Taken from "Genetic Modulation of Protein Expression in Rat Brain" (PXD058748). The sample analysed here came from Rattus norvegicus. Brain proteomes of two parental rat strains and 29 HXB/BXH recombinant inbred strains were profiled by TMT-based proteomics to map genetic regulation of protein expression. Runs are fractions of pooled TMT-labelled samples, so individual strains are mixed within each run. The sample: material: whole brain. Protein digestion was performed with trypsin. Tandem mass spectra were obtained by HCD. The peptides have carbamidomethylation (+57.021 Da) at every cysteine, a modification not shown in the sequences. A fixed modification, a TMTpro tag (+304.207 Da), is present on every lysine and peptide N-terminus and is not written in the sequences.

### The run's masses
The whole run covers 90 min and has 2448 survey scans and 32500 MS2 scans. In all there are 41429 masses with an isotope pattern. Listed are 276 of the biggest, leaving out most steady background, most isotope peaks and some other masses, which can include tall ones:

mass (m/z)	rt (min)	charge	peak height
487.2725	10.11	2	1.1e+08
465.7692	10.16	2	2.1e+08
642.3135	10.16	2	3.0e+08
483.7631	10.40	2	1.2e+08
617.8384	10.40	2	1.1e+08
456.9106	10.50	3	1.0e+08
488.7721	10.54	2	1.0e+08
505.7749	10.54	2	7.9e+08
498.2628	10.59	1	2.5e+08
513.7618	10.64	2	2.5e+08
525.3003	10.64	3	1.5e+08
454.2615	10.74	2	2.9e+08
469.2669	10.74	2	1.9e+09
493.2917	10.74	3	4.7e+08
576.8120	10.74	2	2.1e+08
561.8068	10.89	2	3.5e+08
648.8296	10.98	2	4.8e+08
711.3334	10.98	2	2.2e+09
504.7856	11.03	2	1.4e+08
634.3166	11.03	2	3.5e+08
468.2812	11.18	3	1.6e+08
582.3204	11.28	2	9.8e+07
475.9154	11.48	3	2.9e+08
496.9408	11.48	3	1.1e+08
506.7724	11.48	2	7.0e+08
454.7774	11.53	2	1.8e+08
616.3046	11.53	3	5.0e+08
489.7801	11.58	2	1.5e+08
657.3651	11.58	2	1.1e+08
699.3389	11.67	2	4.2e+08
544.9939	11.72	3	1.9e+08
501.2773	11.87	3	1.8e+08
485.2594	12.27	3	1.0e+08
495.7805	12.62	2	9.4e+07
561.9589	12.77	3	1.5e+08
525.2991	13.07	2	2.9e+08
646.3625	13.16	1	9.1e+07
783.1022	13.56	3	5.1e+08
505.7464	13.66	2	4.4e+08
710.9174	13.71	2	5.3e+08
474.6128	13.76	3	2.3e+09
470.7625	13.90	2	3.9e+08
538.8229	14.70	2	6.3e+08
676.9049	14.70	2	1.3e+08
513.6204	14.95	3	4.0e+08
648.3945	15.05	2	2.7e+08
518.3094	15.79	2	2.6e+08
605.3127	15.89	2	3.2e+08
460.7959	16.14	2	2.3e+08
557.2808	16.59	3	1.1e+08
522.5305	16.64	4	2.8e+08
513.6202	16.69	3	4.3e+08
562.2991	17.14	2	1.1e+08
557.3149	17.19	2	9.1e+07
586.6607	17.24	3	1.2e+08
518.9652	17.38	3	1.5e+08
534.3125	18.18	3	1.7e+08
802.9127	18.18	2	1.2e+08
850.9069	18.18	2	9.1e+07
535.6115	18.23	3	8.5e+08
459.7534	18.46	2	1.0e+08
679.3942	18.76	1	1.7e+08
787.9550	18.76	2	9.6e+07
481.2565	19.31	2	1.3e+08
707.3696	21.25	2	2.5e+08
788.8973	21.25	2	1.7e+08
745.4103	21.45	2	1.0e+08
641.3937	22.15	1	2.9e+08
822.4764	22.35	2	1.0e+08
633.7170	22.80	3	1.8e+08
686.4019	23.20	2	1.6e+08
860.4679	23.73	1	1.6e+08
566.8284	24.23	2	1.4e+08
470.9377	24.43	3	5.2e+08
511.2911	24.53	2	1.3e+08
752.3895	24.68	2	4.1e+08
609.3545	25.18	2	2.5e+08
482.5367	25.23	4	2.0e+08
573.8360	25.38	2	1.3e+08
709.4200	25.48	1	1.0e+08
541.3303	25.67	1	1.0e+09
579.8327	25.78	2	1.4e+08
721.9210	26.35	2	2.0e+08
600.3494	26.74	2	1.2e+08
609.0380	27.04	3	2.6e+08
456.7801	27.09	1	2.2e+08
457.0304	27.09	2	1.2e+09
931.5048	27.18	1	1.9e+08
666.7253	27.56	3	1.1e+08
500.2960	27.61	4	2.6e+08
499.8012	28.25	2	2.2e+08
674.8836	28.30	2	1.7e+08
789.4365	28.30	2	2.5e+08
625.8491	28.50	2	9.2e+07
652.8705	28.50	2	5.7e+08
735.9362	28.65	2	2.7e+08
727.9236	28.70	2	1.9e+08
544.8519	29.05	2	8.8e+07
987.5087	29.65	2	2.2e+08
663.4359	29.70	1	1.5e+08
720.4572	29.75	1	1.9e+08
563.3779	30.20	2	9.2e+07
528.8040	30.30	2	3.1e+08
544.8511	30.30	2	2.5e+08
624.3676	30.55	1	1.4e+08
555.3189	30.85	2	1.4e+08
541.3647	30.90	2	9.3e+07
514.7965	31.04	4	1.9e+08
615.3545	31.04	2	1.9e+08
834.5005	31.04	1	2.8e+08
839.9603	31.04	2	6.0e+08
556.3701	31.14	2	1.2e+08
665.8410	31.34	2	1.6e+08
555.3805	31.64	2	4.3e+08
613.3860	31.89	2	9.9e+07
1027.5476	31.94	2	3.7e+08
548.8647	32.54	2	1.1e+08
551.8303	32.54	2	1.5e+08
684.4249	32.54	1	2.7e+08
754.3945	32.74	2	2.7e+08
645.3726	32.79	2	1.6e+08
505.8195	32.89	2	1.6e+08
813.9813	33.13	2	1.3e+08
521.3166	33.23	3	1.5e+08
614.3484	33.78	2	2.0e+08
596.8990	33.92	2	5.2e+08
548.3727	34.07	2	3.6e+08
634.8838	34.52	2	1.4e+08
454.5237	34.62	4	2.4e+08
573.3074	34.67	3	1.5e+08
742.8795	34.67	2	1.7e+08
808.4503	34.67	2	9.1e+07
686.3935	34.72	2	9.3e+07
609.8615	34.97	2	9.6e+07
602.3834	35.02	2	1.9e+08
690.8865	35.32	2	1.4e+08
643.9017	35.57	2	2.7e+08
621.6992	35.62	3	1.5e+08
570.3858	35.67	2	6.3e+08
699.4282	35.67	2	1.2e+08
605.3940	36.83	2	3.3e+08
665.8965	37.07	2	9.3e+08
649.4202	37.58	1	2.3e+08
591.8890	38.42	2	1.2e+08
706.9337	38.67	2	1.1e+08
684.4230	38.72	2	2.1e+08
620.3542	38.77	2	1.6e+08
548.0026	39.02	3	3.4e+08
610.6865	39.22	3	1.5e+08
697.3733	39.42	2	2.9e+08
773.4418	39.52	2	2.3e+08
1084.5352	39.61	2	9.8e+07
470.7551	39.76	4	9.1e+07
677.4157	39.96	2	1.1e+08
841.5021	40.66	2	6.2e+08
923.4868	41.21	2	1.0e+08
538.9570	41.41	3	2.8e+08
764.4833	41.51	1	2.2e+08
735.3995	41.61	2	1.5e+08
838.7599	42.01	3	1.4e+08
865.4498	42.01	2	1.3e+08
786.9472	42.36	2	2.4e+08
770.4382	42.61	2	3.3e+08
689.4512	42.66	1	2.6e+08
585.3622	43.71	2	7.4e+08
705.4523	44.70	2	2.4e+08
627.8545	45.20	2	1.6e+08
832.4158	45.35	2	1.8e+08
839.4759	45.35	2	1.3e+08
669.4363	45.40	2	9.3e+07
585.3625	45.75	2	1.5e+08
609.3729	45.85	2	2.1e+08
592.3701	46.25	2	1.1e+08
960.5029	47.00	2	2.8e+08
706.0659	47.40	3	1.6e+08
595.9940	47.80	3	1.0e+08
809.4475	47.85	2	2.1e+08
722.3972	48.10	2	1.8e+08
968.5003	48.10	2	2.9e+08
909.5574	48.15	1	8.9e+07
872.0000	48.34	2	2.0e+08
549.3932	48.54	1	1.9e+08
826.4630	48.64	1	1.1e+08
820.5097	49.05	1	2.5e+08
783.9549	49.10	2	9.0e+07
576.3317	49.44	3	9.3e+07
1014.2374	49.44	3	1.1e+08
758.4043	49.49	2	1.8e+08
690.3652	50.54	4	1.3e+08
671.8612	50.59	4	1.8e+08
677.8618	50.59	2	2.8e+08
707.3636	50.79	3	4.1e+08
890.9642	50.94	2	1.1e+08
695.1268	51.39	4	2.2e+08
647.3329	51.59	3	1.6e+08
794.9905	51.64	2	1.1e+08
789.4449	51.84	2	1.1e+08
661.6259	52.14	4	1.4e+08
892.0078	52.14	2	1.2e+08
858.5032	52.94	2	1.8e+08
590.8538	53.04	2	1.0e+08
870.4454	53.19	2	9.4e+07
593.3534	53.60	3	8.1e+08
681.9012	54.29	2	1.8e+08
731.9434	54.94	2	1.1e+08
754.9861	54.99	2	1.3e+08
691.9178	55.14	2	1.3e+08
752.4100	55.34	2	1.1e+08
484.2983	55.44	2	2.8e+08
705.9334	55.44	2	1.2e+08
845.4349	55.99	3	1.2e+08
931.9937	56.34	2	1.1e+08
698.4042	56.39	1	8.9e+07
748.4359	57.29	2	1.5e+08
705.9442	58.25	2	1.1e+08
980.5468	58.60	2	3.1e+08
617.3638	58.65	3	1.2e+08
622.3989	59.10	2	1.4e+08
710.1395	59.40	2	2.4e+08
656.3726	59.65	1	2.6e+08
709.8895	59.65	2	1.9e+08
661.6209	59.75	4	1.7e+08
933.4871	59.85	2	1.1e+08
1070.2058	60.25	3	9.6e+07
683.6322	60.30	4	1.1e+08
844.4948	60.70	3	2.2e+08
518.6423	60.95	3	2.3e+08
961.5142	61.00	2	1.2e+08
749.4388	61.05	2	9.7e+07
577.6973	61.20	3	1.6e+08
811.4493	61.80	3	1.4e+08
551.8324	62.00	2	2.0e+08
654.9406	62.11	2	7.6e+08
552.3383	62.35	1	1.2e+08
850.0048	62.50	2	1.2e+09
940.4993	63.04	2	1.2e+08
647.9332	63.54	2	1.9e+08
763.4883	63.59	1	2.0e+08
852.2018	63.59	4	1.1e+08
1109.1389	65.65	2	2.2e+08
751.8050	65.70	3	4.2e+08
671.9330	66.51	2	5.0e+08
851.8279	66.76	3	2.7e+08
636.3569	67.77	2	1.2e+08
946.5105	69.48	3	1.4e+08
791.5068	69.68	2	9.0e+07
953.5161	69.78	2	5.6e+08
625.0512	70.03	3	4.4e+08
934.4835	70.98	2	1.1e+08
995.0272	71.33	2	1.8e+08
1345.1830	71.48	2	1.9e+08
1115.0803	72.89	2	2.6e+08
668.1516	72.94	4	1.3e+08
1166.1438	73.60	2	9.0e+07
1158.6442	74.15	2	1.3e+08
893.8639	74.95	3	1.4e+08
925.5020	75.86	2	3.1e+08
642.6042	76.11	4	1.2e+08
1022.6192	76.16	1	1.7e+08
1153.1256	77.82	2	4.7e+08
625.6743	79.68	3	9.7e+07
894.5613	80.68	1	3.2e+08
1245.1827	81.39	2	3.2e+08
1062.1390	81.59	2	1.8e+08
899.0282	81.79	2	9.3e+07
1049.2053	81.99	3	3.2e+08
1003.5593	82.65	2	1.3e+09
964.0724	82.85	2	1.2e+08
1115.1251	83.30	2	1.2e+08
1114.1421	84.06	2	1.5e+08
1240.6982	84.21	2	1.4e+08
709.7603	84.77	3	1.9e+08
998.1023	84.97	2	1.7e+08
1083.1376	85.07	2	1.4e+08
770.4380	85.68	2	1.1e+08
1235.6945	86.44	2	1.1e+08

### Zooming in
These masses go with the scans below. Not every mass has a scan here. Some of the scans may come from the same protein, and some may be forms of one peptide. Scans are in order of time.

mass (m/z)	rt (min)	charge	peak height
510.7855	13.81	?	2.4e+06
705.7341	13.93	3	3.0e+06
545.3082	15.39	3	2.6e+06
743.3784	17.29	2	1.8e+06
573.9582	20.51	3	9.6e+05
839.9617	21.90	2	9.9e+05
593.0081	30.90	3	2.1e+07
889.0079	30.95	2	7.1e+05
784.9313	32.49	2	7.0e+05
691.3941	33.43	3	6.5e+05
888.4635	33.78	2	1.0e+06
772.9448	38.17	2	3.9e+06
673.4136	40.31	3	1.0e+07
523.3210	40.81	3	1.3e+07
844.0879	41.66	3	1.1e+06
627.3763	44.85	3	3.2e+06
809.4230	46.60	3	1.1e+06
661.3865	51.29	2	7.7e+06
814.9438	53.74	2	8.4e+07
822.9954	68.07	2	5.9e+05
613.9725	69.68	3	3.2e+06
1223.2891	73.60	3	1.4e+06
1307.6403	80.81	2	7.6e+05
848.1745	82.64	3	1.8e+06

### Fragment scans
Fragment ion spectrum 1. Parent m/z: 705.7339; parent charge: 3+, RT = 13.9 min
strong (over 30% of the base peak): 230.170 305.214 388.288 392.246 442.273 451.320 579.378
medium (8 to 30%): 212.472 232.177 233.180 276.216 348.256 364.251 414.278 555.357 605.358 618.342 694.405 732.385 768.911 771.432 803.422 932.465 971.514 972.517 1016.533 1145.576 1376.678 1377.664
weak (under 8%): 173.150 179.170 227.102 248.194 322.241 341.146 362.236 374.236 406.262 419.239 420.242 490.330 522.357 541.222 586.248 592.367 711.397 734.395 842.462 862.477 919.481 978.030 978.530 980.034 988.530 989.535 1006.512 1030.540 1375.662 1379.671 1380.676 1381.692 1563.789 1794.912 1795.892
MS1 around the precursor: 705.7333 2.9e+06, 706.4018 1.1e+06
Matched peaks:
- y1, 451.32
- y2, 522.36
- y3, 579.38
- y4, 694.41
- y6++, 592.37
- y11++, 862.48
- b1, 392.25
- b3, 618.34
- b4, 732.39
- b5, 803.42
- b6, 932.47
- b8++, 711.40
- b9++, 768.91
- a1, 364.25
- internal PEN, 341.15
- internal PENAE, 541.22
- internal GKD, 605.36
- internal EGKD, 734.40
- intact tag, 305.21
Hits: {"SPENAEGKDGAK": 0.99}
Protein: High mobility group nucleosome-binding domain-containing protein 3 (Hmgn3, Q66H40)

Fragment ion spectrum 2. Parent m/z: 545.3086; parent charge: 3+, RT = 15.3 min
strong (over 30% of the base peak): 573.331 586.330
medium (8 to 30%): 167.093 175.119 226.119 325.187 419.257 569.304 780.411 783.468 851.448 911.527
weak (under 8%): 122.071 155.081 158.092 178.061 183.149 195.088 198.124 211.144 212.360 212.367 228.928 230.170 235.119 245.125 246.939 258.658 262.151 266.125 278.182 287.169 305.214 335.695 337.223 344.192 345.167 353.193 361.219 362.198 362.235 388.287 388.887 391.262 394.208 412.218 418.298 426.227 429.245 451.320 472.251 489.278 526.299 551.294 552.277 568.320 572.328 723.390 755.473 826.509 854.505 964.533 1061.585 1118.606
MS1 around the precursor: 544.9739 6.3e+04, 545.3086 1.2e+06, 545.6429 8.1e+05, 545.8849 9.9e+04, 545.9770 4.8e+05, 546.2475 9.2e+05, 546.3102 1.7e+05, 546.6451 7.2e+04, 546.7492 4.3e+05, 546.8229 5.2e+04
Matched peaks:
- y1, 175.12
- y2, 262.15
- y3, 361.22
- y4, 489.28
- y5, 586.33
- y6, 723.39
- y6++, 362.20
- y7, 780.41
- y8, 851.45
- y8++, 426.23
- y9, 964.53
- y10, 1061.59
- y11, 1118.61
- b1, 362.24
- b2, 419.26
- b4, 573.33
- b6, 783.47
- b7, 854.51
- b8, 911.53
- y1-NH3, 158.09
- y2-NH3, 245.13
- y3-NH3, 344.19
- y4-NH3, 472.25
- y5-H2O, 568.32
- y5-NH3, 569.30
- y6-H2O++, 353.19
- y11-NH3++, 551.29
- a2, 391.26
- a6, 755.47
- a7, 826.51
- internal GP, 155.08
- internal GH-CO, 167.09
- internal PL-CO, 183.15
- internal GH, 195.09
- internal PQ-CO, 198.12
- internal PL, 211.14
- internal PQ, 226.12
- internal HP, 235.12
- internal AGH, 266.13
- internal PQV, 325.19
- internal PQVS, 412.22
- intact tag, 305.21
Hits: {"GGPGPLAGHPQVSR": 0.99}
Protein: Protein transport protein Sec31A (Sec31a, Q9Z2Q1)

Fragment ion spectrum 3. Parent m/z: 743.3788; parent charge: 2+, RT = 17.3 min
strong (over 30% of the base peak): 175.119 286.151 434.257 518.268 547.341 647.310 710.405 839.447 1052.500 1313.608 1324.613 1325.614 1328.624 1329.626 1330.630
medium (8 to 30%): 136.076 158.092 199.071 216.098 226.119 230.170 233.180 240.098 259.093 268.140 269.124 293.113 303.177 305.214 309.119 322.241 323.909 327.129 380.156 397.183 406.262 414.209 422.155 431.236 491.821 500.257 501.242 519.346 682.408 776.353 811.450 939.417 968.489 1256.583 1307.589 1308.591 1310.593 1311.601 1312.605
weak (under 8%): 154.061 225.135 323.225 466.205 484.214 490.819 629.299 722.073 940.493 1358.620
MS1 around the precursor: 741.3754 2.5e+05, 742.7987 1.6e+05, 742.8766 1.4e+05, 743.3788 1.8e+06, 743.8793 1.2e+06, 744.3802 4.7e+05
Matched peaks:
- y1, 175.12
- y2, 303.18
- y3, 431.24
- y4, 518.27
- y5, 647.31
- y6, 776.35
- y7, 939.42
- y8, 1052.50
- b1, 434.26
- b2, 547.34
- b3, 710.41
- b4, 839.45
- b5, 968.49
- y1-NH3, 158.09
- y2-NH3, 286.15
- y3-NH3, 414.21
- y4-H2O, 500.26
- y4-NH3, 501.24
- y5-H2O, 629.30
- a1, 406.26
- a2, 519.35
- a3, 682.41
- a4, 811.45
- a5, 940.49
- internal SQ, 216.10
- internal EE, 259.09
- internal YE, 293.11
- internal YEE, 422.16
- imm. Y, 136.08
- intact tag, 305.21
Hits: {"ELYEESQQR": 0.99}
Protein: E3 ubiquitin-protein ligase TTC3 (Ttc3, D3ZSP7)

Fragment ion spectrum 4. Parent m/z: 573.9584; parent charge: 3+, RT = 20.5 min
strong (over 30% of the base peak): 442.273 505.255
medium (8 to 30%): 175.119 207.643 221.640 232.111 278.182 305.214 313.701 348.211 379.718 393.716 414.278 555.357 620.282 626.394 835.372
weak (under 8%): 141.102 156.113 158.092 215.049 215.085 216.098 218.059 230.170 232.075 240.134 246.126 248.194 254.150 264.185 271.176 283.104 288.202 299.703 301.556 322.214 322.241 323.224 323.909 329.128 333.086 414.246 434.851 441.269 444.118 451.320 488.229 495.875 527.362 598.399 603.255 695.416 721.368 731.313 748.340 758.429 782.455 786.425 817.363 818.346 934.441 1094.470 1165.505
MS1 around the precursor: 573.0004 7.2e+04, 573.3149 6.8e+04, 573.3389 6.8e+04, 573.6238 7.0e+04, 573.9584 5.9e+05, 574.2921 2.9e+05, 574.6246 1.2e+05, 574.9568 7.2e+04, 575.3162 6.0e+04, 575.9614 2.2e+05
Matched peaks:
- y1, 175.12
- y2, 288.20
- y4, 505.26
- y5, 620.28
- y6, 748.34
- y7, 835.37
- y8, 934.44
- y9, 1094.47
- y10, 1165.51
- b1, 442.27
- b1++, 221.64
- b2, 555.36
- b2++, 278.18
- b3, 626.39
- b3++, 313.70
- b4, 786.43
- b4++, 393.72
- y1-NH3, 158.09
- y2-NH3, 271.18
- y4-NH3, 488.23
- y5-NH3, 603.26
- y6-NH3, 731.31
- y7-H2O, 817.36
- y7-NH3, 818.35
- a1, 414.28
- a2, 527.36
- a3, 598.40
- a4, 758.43
- internal SQ, 216.10
- internal GC, 218.06
- internal AC, 232.08
- internal DGC, 333.09
- intact tag, 305.21
Hits: {"HLACVSQDGCLR": 0.99}
Protein: DM1 locus, WD repeat containing (Dmwd, F1M3D2)

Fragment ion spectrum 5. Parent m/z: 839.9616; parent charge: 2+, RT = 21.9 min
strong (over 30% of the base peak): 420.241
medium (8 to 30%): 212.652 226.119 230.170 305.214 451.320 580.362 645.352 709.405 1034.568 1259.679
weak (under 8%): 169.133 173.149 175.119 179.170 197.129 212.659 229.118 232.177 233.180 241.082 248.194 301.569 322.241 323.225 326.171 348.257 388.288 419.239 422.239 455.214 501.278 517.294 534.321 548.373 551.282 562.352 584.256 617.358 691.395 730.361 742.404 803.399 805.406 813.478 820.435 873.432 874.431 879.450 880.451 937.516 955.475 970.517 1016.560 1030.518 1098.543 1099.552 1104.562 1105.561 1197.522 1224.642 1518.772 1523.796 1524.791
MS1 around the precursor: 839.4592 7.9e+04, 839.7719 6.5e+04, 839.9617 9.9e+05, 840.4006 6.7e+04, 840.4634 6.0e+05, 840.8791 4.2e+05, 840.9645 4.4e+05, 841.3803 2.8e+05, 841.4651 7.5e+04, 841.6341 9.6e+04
Matched peaks:
- y1, 451.32
- y2, 580.36
- y3, 709.41
- y5, 937.52
- y6, 1034.57
- y8, 1259.68
- b1, 420.24
- b2, 517.29
- b3, 645.35
- b4, 742.40
- b6, 970.52
- b7, 1099.55
- y2-H2O, 562.35
- y3-H2O, 691.40
- y4-H2O, 820.44
- y6-H2O, 1016.56
- a3, 617.36
- internal PV-CO, 169.13
- internal PV, 197.13
- internal PQ, 226.12
- internal VE, 229.12
- internal PVE, 326.17
- internal PQPV, 422.24
- internal PVEE, 455.21
- internal PQPVE, 551.28
- internal PVEEE, 584.26
- intact tag, 305.21
Hits: {"DPQPVEEEK": 0.99}
Protein: Small integral membrane protein 12 (Smim12, D4ACP2)

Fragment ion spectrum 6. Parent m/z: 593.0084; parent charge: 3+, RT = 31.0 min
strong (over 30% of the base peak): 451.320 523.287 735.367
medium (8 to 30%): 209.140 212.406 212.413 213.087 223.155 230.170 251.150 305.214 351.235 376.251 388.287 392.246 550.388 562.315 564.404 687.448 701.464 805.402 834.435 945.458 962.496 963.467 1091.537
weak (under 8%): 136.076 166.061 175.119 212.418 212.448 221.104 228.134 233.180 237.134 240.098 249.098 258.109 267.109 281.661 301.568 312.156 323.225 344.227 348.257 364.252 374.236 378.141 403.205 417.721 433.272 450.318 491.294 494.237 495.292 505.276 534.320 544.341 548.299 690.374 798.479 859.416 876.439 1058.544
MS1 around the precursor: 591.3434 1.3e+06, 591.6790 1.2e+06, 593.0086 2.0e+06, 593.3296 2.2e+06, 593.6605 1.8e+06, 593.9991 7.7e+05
Matched peaks:
- y1, 451.32
- y2, 564.40
- y3, 701.46
- y3++, 351.24
- b1, 376.25
- b2, 433.27
- b3, 562.32
- b4, 690.37
- b5, 805.40
- b6, 876.44
- b7, 963.47
- b6-NH3, 859.42
- b7-H2O, 945.46
- b8-H2O, 1058.54
- a1, 348.26
- a3, 534.32
- intact tag, 305.21
Hits: {"AGEQDASIHLK": 0.99}
Protein: Neural cell adhesion molecule 1 (Ncam1, P13596)

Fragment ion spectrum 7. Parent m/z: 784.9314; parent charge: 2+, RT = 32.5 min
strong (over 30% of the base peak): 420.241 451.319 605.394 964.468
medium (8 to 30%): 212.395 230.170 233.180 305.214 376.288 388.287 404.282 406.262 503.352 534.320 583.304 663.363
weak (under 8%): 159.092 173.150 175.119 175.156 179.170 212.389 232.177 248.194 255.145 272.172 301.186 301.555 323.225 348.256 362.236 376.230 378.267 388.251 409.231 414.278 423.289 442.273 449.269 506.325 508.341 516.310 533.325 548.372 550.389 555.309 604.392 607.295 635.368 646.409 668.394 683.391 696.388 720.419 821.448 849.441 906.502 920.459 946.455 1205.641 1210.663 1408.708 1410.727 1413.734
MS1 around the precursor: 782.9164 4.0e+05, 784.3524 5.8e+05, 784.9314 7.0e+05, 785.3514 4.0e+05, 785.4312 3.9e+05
Matched peaks:
- y1, 451.32
- y2, 508.34
- y3, 605.39
- y4, 720.42
- y5, 906.50
- b1, 406.26
- b2, 534.32
- b3, 663.36
- b4, 849.44
- b5, 964.47
- b2-H2O, 516.31
- b5-H2O, 946.46
- a1, 378.27
- a2, 506.33
- a3, 635.37
- a4, 821.45
- imm. W, 159.09
- intact tag, 305.21
Hits: {"TQEWDPGK": 0.99}
Protein: Teneurin transmembrane protein 1 (Tenm1, A0ABK0LR19)

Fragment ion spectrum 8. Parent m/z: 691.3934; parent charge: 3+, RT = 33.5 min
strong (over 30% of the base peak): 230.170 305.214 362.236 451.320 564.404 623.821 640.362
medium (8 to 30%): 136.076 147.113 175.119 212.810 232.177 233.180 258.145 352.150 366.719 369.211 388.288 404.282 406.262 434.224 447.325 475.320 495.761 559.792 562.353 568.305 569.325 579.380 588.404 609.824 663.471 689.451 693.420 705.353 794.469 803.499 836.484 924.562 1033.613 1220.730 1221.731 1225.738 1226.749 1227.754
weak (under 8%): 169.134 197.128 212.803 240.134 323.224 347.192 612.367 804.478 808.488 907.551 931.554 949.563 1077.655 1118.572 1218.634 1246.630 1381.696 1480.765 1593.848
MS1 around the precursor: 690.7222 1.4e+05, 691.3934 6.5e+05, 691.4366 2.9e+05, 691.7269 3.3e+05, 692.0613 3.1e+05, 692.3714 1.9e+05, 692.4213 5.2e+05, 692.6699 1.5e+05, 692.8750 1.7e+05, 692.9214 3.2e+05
Matched peaks:
- y1, 451.32
- y2, 564.40
- y3, 663.47
- b1, 404.28
- b4++, 366.72
- b6++, 495.76
- b7, 1118.57
- b7++, 559.79
- b8, 1246.63
- b8++, 623.82
- b9++, 705.35
- a8, 1218.63
- imm. Y, 136.08
- intact tag, 305.21
Hits: {"VRGDEEQQYVIK": 0.99}
Protein: E3 SUMO-protein ligase ZNF451 (Zfp451, A6IN95)

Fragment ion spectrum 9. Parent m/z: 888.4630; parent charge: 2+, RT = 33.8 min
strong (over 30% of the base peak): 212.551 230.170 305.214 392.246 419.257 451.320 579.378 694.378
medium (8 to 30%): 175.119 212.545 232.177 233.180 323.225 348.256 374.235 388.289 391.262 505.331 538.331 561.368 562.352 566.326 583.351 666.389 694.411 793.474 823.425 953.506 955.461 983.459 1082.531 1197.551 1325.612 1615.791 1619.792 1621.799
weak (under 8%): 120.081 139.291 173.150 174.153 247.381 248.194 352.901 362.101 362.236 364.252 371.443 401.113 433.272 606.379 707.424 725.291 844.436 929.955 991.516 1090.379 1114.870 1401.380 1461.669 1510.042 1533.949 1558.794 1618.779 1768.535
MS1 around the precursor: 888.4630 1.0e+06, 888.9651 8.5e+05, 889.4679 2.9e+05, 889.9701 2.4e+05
Matched peaks:
- y1, 451.32
- y2, 579.38
- y3, 694.41
- y4, 793.47
- y5, 953.51
- b1, 419.26
- b2, 566.33
- b3, 694.38
- b4, 823.43
- b5, 983.46
- b6, 1082.53
- b7, 1197.55
- b8, 1325.61
- y2-H2O, 561.37
- y2-NH3, 562.35
- a1, 391.26
- a2, 538.33
- a3, 666.39
- a5, 955.46
- imm. F, 120.08
- intact tag, 305.21
Hits: {"NFQECVDQK": 0.99}
Protein: Repulsive guidance molecule BMP co-receptor a (Rgma, D4A188)

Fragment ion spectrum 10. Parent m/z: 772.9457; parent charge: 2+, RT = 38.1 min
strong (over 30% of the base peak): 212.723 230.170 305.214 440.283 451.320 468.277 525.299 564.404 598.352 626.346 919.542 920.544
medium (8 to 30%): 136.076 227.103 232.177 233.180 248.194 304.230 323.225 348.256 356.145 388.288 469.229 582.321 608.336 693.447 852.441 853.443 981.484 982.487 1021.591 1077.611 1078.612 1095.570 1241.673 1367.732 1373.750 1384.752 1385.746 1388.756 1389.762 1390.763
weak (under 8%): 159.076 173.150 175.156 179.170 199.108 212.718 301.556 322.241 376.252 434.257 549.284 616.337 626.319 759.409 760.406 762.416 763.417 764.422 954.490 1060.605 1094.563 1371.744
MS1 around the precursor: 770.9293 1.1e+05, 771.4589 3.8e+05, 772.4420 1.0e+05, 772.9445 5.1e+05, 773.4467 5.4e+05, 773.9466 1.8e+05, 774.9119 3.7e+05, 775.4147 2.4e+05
Matched peaks:
- y1, 451.32
- y2, 564.40
- y3, 693.45
- y5, 919.54
- y7, 1077.61
- b1, 468.28
- b2, 525.30
- b3, 626.35
- b5, 852.44
- b6, 981.48
- b7, 1094.56
- b3-H2O, 608.34
- a1, 440.28
- a3, 598.35
- internal GT, 159.08
- internal TP, 199.11
- internal PE, 227.10
- internal PEE, 356.15
- internal PEEL, 469.23
- imm. Y, 136.08
- intact tag, 305.21
- b5 isotope, 853.44
Hits: {"YGTPEELK": 0.99}
Protein: 1,4-alpha-glucan branching enzyme (Gbe1, A0A0G2JTB2)

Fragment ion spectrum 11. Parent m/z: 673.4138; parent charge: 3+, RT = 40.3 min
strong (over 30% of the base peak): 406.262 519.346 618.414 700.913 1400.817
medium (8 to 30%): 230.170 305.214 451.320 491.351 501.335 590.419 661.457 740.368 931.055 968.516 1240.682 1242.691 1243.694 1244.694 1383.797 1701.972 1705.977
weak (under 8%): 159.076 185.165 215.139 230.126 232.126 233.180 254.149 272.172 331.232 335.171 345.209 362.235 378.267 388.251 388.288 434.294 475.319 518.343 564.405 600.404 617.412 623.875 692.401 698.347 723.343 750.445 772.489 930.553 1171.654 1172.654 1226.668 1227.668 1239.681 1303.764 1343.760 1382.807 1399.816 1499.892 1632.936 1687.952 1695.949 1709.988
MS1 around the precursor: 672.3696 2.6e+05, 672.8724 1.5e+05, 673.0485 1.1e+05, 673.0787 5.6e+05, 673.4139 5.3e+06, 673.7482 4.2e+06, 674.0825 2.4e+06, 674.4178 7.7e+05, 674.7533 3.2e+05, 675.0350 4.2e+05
Matched peaks:
- y1, 451.32
- y2, 564.41
- y3, 661.46
- y3++, 331.23
- y9++, 623.88
- y10, 1303.76
- y11, 1400.82
- y11++, 700.91
- y12, 1499.89
- y12++, 750.45
- b1, 406.26
- b2, 519.35
- b3, 618.41
- b5, 772.49
- y1-NH3, 434.29
- y11-H2O, 1382.81
- y11-NH3, 1383.80
- y11-NH3++, 692.40
- b2-H2O, 501.34
- b3-H2O, 600.40
- a1, 378.27
- a2, 491.35
- a3, 590.42
- internal TG, 159.08
- internal VPG, 254.15
- intact tag, 305.21
Hits: {"TLVPGPTGSSRPLK": 0.99}
Protein: Peptidyl-prolyl cis-trans isomerase FKBP8 (Fkbp8, Q3B7U9)

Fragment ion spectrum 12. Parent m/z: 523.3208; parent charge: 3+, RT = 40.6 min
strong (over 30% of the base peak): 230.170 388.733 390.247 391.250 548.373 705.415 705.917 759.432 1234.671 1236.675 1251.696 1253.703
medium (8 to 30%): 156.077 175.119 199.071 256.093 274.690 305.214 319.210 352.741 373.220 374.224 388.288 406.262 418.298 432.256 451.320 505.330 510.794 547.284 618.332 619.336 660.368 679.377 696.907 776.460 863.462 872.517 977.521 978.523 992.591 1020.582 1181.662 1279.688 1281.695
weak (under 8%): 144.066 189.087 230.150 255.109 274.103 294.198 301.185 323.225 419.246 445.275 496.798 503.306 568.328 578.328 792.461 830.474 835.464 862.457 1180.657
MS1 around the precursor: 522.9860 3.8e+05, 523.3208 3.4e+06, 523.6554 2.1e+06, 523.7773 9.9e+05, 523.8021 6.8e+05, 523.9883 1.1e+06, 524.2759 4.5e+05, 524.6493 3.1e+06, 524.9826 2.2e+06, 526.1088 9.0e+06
Matched peaks:
- y1, 451.32
- y2, 548.37
- y2++, 274.69
- b1, 406.26
- b2, 505.33
- b4, 776.46
- b4++, 388.73
- b5++, 445.28
- b6, 1020.58
- b6++, 510.79
- b4-NH3, 759.43
- b5-NH3, 872.52
- a6, 992.59
- intact tag, 305.21
Hits: {"TVRDLMPK": 0.85}
Protein: Dynamin-1 (Dnm1, P21575)

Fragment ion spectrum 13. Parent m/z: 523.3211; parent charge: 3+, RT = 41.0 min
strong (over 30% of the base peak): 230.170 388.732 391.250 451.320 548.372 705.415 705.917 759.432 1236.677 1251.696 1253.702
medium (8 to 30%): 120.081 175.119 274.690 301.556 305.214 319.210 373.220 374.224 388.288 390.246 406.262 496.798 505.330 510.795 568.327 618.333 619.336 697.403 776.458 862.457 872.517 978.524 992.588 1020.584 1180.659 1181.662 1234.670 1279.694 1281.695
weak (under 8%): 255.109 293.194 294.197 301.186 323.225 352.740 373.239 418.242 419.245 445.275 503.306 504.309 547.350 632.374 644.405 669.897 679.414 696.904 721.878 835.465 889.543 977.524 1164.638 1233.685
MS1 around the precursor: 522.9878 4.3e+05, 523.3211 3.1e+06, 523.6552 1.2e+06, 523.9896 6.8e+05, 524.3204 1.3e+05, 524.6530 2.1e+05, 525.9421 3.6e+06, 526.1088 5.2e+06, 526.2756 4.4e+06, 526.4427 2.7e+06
The same precursor as scan 12 and at about the same time. Recurring here: that scan's b4, b4++, b5++, b6, b6++, y1, y2 and y2++.
Matched peaks:
- y1, 451.32
- y2, 548.37
- y2++, 274.69
- y3, 679.41
- b1, 406.26
- b2, 505.33
- b4, 776.46
- b4++, 388.73
- b5, 889.54
- b5++, 445.28
- b6, 1020.58
- b6++, 510.80
- b3-NH3, 644.41
- b4-NH3, 759.43
- b5-NH3, 872.52
- a6, 992.59
- intact tag, 305.21
Hits: {"TVRDLMPK": 0.85}
Protein: Dynamin-1 (Dnm1, P21575)

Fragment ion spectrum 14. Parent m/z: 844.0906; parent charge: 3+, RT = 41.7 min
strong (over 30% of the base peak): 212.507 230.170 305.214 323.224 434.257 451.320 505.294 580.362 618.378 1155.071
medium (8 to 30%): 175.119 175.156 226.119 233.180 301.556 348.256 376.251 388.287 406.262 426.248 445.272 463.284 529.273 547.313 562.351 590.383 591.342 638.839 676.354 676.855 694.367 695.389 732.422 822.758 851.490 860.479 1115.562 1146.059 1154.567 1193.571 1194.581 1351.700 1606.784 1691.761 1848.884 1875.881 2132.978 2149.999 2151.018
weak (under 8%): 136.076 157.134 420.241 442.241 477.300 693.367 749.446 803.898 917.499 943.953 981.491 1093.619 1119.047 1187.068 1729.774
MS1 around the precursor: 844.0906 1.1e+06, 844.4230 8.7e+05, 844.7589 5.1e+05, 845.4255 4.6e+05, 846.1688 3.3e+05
Matched peaks:
- y1, 451.32
- y2, 580.36
- y3, 695.39
- y4, 851.49
- y4++, 426.25
- y6, 1093.62
- y6++, 547.31
- y8, 1351.70
- y8++, 676.35
- b1, 434.26
- b2, 505.29
- b3, 618.38
- b4, 732.42
- b5, 860.48
- b6, 917.50
- y2-H2O, 562.35
- y11-CH4SO, 1606.78
- y13-CH4SO, 1848.88
- b8-CH4SO, 1115.56
- a1, 406.26
- a2, 477.30
- a3, 590.38
- prec-CH4SO+++, 822.76
- intact tag, 305.21
- y8++ isotope, 676.86
Hits: {"EAINQGM[Oxidation]DEELERDEK": 0.99}
Protein: Pyruvate dehydrogenase E1 component subunit beta, mitochondrial (Pdhb, P49432)

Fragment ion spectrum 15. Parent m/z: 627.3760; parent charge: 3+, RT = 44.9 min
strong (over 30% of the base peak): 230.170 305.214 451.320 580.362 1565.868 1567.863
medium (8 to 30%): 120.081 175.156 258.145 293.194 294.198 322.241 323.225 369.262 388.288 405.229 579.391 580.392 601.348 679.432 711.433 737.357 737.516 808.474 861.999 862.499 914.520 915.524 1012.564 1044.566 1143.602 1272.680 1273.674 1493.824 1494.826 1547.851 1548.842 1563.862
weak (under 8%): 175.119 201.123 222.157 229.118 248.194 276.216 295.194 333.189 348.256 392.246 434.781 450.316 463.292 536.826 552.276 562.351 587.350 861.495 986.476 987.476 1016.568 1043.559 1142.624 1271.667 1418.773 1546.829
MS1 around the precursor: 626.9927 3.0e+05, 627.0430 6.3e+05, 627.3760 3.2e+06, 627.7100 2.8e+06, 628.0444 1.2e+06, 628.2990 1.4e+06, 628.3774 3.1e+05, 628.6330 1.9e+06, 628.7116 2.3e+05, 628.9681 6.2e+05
Matched peaks:
- y1, 451.32
- y2, 580.36
- y3, 679.43
- y4, 808.47
- y6, 1012.56
- y7, 1143.60
- b1, 737.52
- b1++, 369.26
- b2++, 434.78
- b3++, 463.29
- b4++, 536.83
- b5++, 601.35
- y2-H2O, 562.35
- imm. F, 120.08
- intact tag, 305.21
Hits: {"KMGFEVEK": 0.99}
Protein: Ataxin-10 (Atxn10, Q9ER24)

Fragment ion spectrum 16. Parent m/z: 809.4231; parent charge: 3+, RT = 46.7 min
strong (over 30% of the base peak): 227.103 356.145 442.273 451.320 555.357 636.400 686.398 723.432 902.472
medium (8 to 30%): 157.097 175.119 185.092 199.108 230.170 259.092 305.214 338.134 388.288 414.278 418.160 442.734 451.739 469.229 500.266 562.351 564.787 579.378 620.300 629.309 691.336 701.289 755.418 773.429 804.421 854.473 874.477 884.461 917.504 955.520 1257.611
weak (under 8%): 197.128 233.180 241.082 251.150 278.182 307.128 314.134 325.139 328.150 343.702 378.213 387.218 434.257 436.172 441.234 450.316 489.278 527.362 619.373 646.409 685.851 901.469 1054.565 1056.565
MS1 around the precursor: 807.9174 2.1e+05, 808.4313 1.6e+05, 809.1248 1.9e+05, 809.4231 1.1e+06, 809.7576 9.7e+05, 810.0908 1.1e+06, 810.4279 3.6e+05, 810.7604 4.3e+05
Matched peaks:
- y1, 451.32
- y2, 579.38
- y3, 636.40
- y4, 723.43
- y5, 854.47
- y6, 955.52
- y7, 1056.57
- b1, 442.27
- b2, 555.36
- b2++, 278.18
- b3, 686.40
- b3++, 343.70
- b4, 773.43
- b4++, 387.22
- b5, 902.47
- b5++, 451.74
- b6++, 500.27
- b7++, 564.79
- b8, 1257.61
- b8++, 629.31
- b9++, 685.85
- y2-NH3, 562.35
- y3-NH3, 619.37
- b4-H2O, 755.42
- b4-H2O++, 378.21
- b5-H2O, 884.46
- b5-H2O++, 442.73
- b8-H2O++, 620.30
- a1, 414.28
- a2, 527.36
- a5, 874.48
- internal EP-CO, 199.11
- internal EP, 227.10
- internal EE-H2O, 241.08
- internal EE, 259.09
- internal SEP, 314.13
- internal EPE-H2O, 338.13
- internal EPE, 356.15
- internal PEEI, 469.23
- intact tag, 305.21
Hits: {"HIMSEPEEITTMSGQK": 0.99}
Protein: Cleavage and polyadenylation specific factor 3 (Cpsf3, A0A8I5ZTR8)

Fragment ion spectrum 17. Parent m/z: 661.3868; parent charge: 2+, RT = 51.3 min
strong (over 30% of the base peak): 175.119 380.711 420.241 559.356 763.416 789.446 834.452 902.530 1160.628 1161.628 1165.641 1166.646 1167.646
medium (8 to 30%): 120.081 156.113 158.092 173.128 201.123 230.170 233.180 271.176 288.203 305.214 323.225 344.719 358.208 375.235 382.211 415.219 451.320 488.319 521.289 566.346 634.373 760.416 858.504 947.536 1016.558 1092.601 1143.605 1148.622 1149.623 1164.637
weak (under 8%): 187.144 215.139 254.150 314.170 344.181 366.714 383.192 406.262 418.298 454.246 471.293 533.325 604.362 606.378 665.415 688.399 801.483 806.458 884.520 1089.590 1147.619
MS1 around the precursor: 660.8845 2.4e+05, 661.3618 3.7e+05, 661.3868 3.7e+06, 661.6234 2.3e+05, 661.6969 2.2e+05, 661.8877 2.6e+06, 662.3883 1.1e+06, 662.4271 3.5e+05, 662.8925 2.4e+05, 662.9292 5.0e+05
Matched peaks:
- y1, 175.12
- y2, 288.20
- y3, 375.24
- y4, 488.32
- y5, 559.36
- y6, 688.40
- y7, 801.48
- y8, 902.53
- b1, 420.24
- b2, 521.29
- b3, 634.37
- b4, 763.42
- b5, 834.45
- b6, 947.54
- y1-NH3, 158.09
- y2-NH3, 271.18
- y3-NH3, 358.21
- y4-NH3, 471.29
- y8-H2O, 884.52
- b7-H2O, 1016.56
- a3, 606.38
- a5, 806.46
- internal LS-CO, 173.13
- internal TI-CO, 187.14
- internal LS, 201.12
- internal TI, 215.14
- internal IEA, 314.17
- internal TIE, 344.18
- internal TIEA, 415.22
- intact tag, 305.21
Hits: {"DTIEALSLR": 0.99}
Protein: Threonine synthase-like 2 (Thnsl2, Q5M7T9)

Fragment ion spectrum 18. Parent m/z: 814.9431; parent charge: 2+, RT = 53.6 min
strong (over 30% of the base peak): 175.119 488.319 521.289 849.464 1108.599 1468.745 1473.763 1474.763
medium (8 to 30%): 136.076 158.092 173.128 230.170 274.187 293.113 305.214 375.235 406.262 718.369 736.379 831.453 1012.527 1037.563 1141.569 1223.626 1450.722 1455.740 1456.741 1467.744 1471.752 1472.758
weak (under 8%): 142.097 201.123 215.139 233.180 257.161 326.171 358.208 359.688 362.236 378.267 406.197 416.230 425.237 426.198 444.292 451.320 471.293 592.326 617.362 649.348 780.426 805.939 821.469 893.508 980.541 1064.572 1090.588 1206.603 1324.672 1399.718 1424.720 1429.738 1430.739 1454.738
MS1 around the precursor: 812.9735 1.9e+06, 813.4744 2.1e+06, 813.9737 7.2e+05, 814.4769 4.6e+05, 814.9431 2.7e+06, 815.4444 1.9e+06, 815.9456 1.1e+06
Matched peaks:
- y1, 175.12
- y2, 274.19
- y3, 375.24
- y4, 488.32
- y5, 617.36
- y6, 780.43
- y7, 893.51
- y8, 980.54
- y9, 1037.56
- y10, 1108.60
- y11, 1223.63
- b1, 406.26
- b2, 521.29
- b3, 592.33
- b4, 649.35
- b5, 736.38
- b6, 849.46
- b7, 1012.53
- b8, 1141.57
- y1-NH3, 158.09
- y2-NH3, 257.16
- y3-NH3, 358.21
- y4-NH3, 471.29
- y10-H2O, 1090.59
- y11-NH3, 1206.60
- b5-H2O, 718.37
- b6-H2O, 831.45
- a1, 378.27
- a6, 821.47
- prec-H2O++, 805.94
- internal SL-CO, 173.13
- internal SL, 201.12
- internal LT, 215.14
- internal YE, 293.11
- internal LYE, 406.20
- imm. Y, 136.08
- intact tag, 305.21
Hits: {"TDAGSLYELTVR": 0.99}
Protein: F-box protein 2 (Fbxo2, A0A8I6A9Y7)

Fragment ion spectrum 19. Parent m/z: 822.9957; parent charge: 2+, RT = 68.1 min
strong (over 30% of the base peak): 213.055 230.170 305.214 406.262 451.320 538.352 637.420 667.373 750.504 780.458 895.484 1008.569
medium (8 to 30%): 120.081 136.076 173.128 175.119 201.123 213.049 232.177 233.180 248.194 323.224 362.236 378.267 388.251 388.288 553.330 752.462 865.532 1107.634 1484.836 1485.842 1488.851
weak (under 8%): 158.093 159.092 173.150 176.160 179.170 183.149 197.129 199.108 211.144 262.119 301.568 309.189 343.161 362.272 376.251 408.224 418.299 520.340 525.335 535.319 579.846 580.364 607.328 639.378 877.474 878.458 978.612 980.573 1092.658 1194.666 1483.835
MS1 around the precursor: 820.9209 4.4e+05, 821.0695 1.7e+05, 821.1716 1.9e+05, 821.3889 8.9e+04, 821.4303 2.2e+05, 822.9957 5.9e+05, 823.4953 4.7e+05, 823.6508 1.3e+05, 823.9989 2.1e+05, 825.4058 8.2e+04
Matched peaks:
- y1, 451.32
- y2, 538.35
- y3, 637.42
- y4, 750.50
- y5, 865.53
- y6, 978.61
- y7, 1092.66
- b1, 406.26
- b2, 553.33
- b3, 667.37
- b4, 780.46
- b5, 895.48
- b6, 1008.57
- b7, 1107.63
- b8, 1194.67
- y2-H2O, 520.34
- b2-H2O, 535.32
- b5-H2O, 877.47
- b5-NH3, 878.46
- a1, 378.27
- a2, 525.34
- a3, 639.38
- a4, 752.46
- a6, 980.57
- internal FN, 262.12
- internal NID, 343.16
- imm. F, 120.08
- intact tag, 305.21
Hits: {"TFNIDLVSK": 0.99}
Protein: Rab proteins geranylgeranyltransferase component A (Chml, A0A8I6AAJ7)

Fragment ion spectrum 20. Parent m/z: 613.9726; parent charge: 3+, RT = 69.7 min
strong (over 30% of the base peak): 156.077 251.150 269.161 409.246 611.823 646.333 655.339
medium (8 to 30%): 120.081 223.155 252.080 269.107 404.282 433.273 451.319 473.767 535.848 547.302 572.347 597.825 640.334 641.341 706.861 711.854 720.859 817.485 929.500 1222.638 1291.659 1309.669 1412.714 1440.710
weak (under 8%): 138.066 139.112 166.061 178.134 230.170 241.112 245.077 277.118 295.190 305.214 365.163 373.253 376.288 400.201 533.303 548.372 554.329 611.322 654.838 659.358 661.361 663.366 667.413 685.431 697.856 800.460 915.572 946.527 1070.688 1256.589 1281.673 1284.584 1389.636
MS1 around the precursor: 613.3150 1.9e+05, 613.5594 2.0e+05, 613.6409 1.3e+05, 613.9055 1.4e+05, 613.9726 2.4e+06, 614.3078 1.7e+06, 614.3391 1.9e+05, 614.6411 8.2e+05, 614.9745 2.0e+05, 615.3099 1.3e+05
Matched peaks:
- y2, 269.16
- y3, 400.20
- b1, 433.27
- b2++, 295.19
- b4, 817.49
- b4++, 409.25
- b5, 946.53
- b5++, 473.77
- b6++, 547.30
- b7, 1222.64
- b7++, 611.82
- b8, 1309.67
- b8++, 655.34
- b9, 1440.71
- b9++, 720.86
- y2-H2O, 251.15
- y11-H2O, 1389.64
- b2-NH3, 572.35
- b3-NH3, 685.43
- b4-NH3, 800.46
- b5-NH3, 929.50
- b8-H2O, 1291.66
- b8-H2O++, 646.33
- b9-H2O++, 711.85
- a8, 1281.67
- a9, 1412.71
- internal MH-CO, 241.11
- internal DE, 245.08
- internal MH, 269.11
- internal EF, 277.12
- imm. F, 120.08
- intact tag, 305.21
Hits: {"QRIDEFESMMHL": 0.99}
Protein: Ermin (Ermn, Q5RJL0)

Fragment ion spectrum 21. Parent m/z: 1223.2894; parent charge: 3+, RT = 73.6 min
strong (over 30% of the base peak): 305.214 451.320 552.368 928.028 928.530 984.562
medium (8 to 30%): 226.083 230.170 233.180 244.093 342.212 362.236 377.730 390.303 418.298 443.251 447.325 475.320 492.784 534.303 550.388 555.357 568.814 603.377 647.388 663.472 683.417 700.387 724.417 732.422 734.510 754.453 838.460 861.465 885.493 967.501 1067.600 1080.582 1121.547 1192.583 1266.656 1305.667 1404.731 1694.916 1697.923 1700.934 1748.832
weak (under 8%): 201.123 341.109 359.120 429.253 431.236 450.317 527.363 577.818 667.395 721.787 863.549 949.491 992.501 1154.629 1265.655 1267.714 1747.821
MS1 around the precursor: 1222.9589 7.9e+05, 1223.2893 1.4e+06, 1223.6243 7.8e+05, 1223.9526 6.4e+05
Matched peaks:
- y1, 451.32
- y2, 552.37
- y3, 667.40
- y4, 724.42
- y5, 838.46
- y6, 967.50
- y7, 1080.58
- y8, 1266.66
- b1, 418.30
- b2, 555.36
- b3, 683.42
- b3++, 342.21
- b4, 754.45
- b4++, 377.73
- b5, 885.49
- b5++, 443.25
- b6, 984.56
- b6++, 492.78
- b10++, 700.39
- y6-H2O, 949.49
- b7-H2O, 1067.60
- b7-H2O++, 534.30
- b8-H2O, 1154.63
- b8-H2O++, 577.82
- b9-H2O, 1267.71
- b19-H2O++, 1192.58
- a1, 390.30
- a2, 527.36
- internal VT, 201.12
- internal NE-H2O, 226.08
- internal NE, 244.09
- internal NED-H2O, 341.11
- internal NED, 359.12
- intact tag, 305.21
Hits: {"IHQAMVTSLNEDNESVTVEWIENGDTK": 0.99}
Protein: Kinesin-like protein KIF2A (Kif2a, Q9WV63)

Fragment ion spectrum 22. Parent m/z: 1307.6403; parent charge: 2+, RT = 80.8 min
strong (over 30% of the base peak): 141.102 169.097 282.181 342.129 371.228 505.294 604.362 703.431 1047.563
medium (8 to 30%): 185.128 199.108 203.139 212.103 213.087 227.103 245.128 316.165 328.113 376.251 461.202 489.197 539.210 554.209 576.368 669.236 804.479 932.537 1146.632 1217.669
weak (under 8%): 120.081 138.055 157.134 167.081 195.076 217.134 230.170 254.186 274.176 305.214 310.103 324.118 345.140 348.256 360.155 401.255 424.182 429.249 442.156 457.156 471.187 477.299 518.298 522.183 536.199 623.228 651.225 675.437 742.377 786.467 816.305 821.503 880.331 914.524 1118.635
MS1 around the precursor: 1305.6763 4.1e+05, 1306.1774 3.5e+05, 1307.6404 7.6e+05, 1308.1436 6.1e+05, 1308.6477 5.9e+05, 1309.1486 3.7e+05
Matched peaks:
- y2, 203.14
- y3, 274.18
- y4, 371.23
- y5, 518.30
- b1, 376.25
- b2, 505.29
- b3, 604.36
- b4, 703.43
- b5, 804.48
- b6, 932.54
- b7, 1047.56
- b8, 1146.63
- b9, 1217.67
- y2-H2O, 185.13
- b5-H2O, 786.47
- b6-H2O, 914.52
- a1, 348.26
- a2, 477.30
- a3, 576.37
- a4, 675.44
- a8, 1118.64
- internal AP-CO, 141.10
- internal AP, 169.10
- internal PE-CO, 199.11
- internal PN, 212.10
- internal PD, 213.09
- internal FP-CO, 217.13
- internal PE, 227.10
- internal FP, 245.13
- internal PAL, 282.18
- internal FPA, 316.17
- internal DPE-H2O, 324.12
- internal PDD, 328.11
- internal DPE, 342.13
- internal TQD, 345.14
- internal DFP, 360.16
- internal PNPD, 424.18
- internal FPAL, 429.25
- internal NPDD, 442.16
- internal DDPE, 457.16
- internal PEDF, 489.20
- internal PNPDD, 539.21
- internal PDDPE, 554.21
- internal PDDPED, 669.24
- imm. F, 120.08
- intact tag, 305.21
Hits: {"AEVVTQDVAPNPDDPEDFPALA": 0.99}
Protein: Intracellular hyaluronan-binding protein 4 (Habp4, A1L1K8)

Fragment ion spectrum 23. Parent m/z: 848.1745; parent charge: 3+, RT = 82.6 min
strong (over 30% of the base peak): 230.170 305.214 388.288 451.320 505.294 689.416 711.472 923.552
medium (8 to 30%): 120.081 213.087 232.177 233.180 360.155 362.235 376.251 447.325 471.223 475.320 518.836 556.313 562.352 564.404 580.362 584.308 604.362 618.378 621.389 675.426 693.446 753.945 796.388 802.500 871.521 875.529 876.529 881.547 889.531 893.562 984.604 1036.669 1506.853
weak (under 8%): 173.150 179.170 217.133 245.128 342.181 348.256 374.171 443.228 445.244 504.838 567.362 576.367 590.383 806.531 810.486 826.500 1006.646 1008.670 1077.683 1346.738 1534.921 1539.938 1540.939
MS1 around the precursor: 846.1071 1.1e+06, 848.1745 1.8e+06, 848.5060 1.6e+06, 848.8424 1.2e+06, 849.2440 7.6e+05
Matched peaks:
- y1, 451.32
- y2, 564.40
- y3, 711.47
- y4, 826.50
- y5, 923.55
- b1, 362.24
- b2, 475.32
- b3, 604.36
- b4, 1036.67
- b4++, 518.84
- b5++, 567.36
- b7++, 689.42
- b8++, 753.95
- b9++, 810.49
- a2, 447.33
- a3, 576.37
- a4, 1008.67
- internal PD, 213.09
- internal PF-CO, 217.13
- internal PF, 245.13
- internal PPF, 342.18
- internal PDF, 360.16
- internal PFE, 374.17
- internal PPFE, 471.22
- internal EK, 562.35
- internal PPFEL, 584.31
- imm. F, 120.08
- intact tag, 305.21
Hits: {"GIEKPPFELPDFIK": 0.99}
Protein: Splicing factor 3b, subunit 2 (Predicted), isoform CRA_a (Sf3b2, A6HZ38)

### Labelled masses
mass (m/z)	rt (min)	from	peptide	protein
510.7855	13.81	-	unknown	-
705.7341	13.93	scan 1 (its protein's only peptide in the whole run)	SPENAEGKDGAK	Hmgn3 (rests on one peptide)
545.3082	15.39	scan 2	GGPGPLAGHPQVSR	Sec31a
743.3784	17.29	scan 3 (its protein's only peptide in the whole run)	ELYEESQQR	Ttc3 (rests on one peptide)
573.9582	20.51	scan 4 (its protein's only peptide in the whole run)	HLACVSQDGCLR	Dmwd (rests on one peptide)
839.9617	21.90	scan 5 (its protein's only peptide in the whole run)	DPQPVEEEK	Smim12 (rests on one peptide)
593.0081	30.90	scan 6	AGEQDASIHLK	Ncam1
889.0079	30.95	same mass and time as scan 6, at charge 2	AGEQDASIHLK	Ncam1
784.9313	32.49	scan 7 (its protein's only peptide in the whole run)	TQEWDPGK	Tenm1 (rests on one peptide)
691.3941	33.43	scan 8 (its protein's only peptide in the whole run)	VRGDEEQQYVIK	Zfp451 (rests on one peptide)
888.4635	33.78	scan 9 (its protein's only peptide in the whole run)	NFQECVDQK	Rgma (rests on one peptide)
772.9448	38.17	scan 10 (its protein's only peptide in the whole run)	YGTPEELK	Gbe1 (rests on one peptide)
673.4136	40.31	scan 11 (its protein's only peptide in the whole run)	TLVPGPTGSSRPLK	Fkbp8 (rests on one peptide)
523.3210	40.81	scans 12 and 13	TVRDLMPK	Dnm1
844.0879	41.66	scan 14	EAINQGM[Oxidation]DEELERDEK	Pdhb
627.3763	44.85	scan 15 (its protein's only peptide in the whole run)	KMGFEVEK	Atxn10 (rests on one peptide)
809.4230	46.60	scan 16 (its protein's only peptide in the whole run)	HIMSEPEEITTMSGQK	Cpsf3 (rests on one peptide)
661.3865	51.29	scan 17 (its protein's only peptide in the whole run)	DTIEALSLR	Thnsl2 (rests on one peptide)
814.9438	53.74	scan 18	TDAGSLYELTVR	Fbxo2
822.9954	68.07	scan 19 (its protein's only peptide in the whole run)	TFNIDLVSK	Chml (rests on one peptide)
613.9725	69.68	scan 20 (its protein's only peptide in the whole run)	QRIDEFESMMHL	Ermn (rests on one peptide)
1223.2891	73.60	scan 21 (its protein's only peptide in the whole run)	IHQAMVTSLNEDNESVTVEWIENGDTK	Kif2a (rests on one peptide)
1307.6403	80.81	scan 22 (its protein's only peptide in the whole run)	AEVVTQDVAPNPDDPEDFPALA	Habp4 (rests on one peptide)
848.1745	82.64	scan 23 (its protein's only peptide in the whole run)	GIEKPPFELPDFIK	Sf3b2 (rests on one peptide)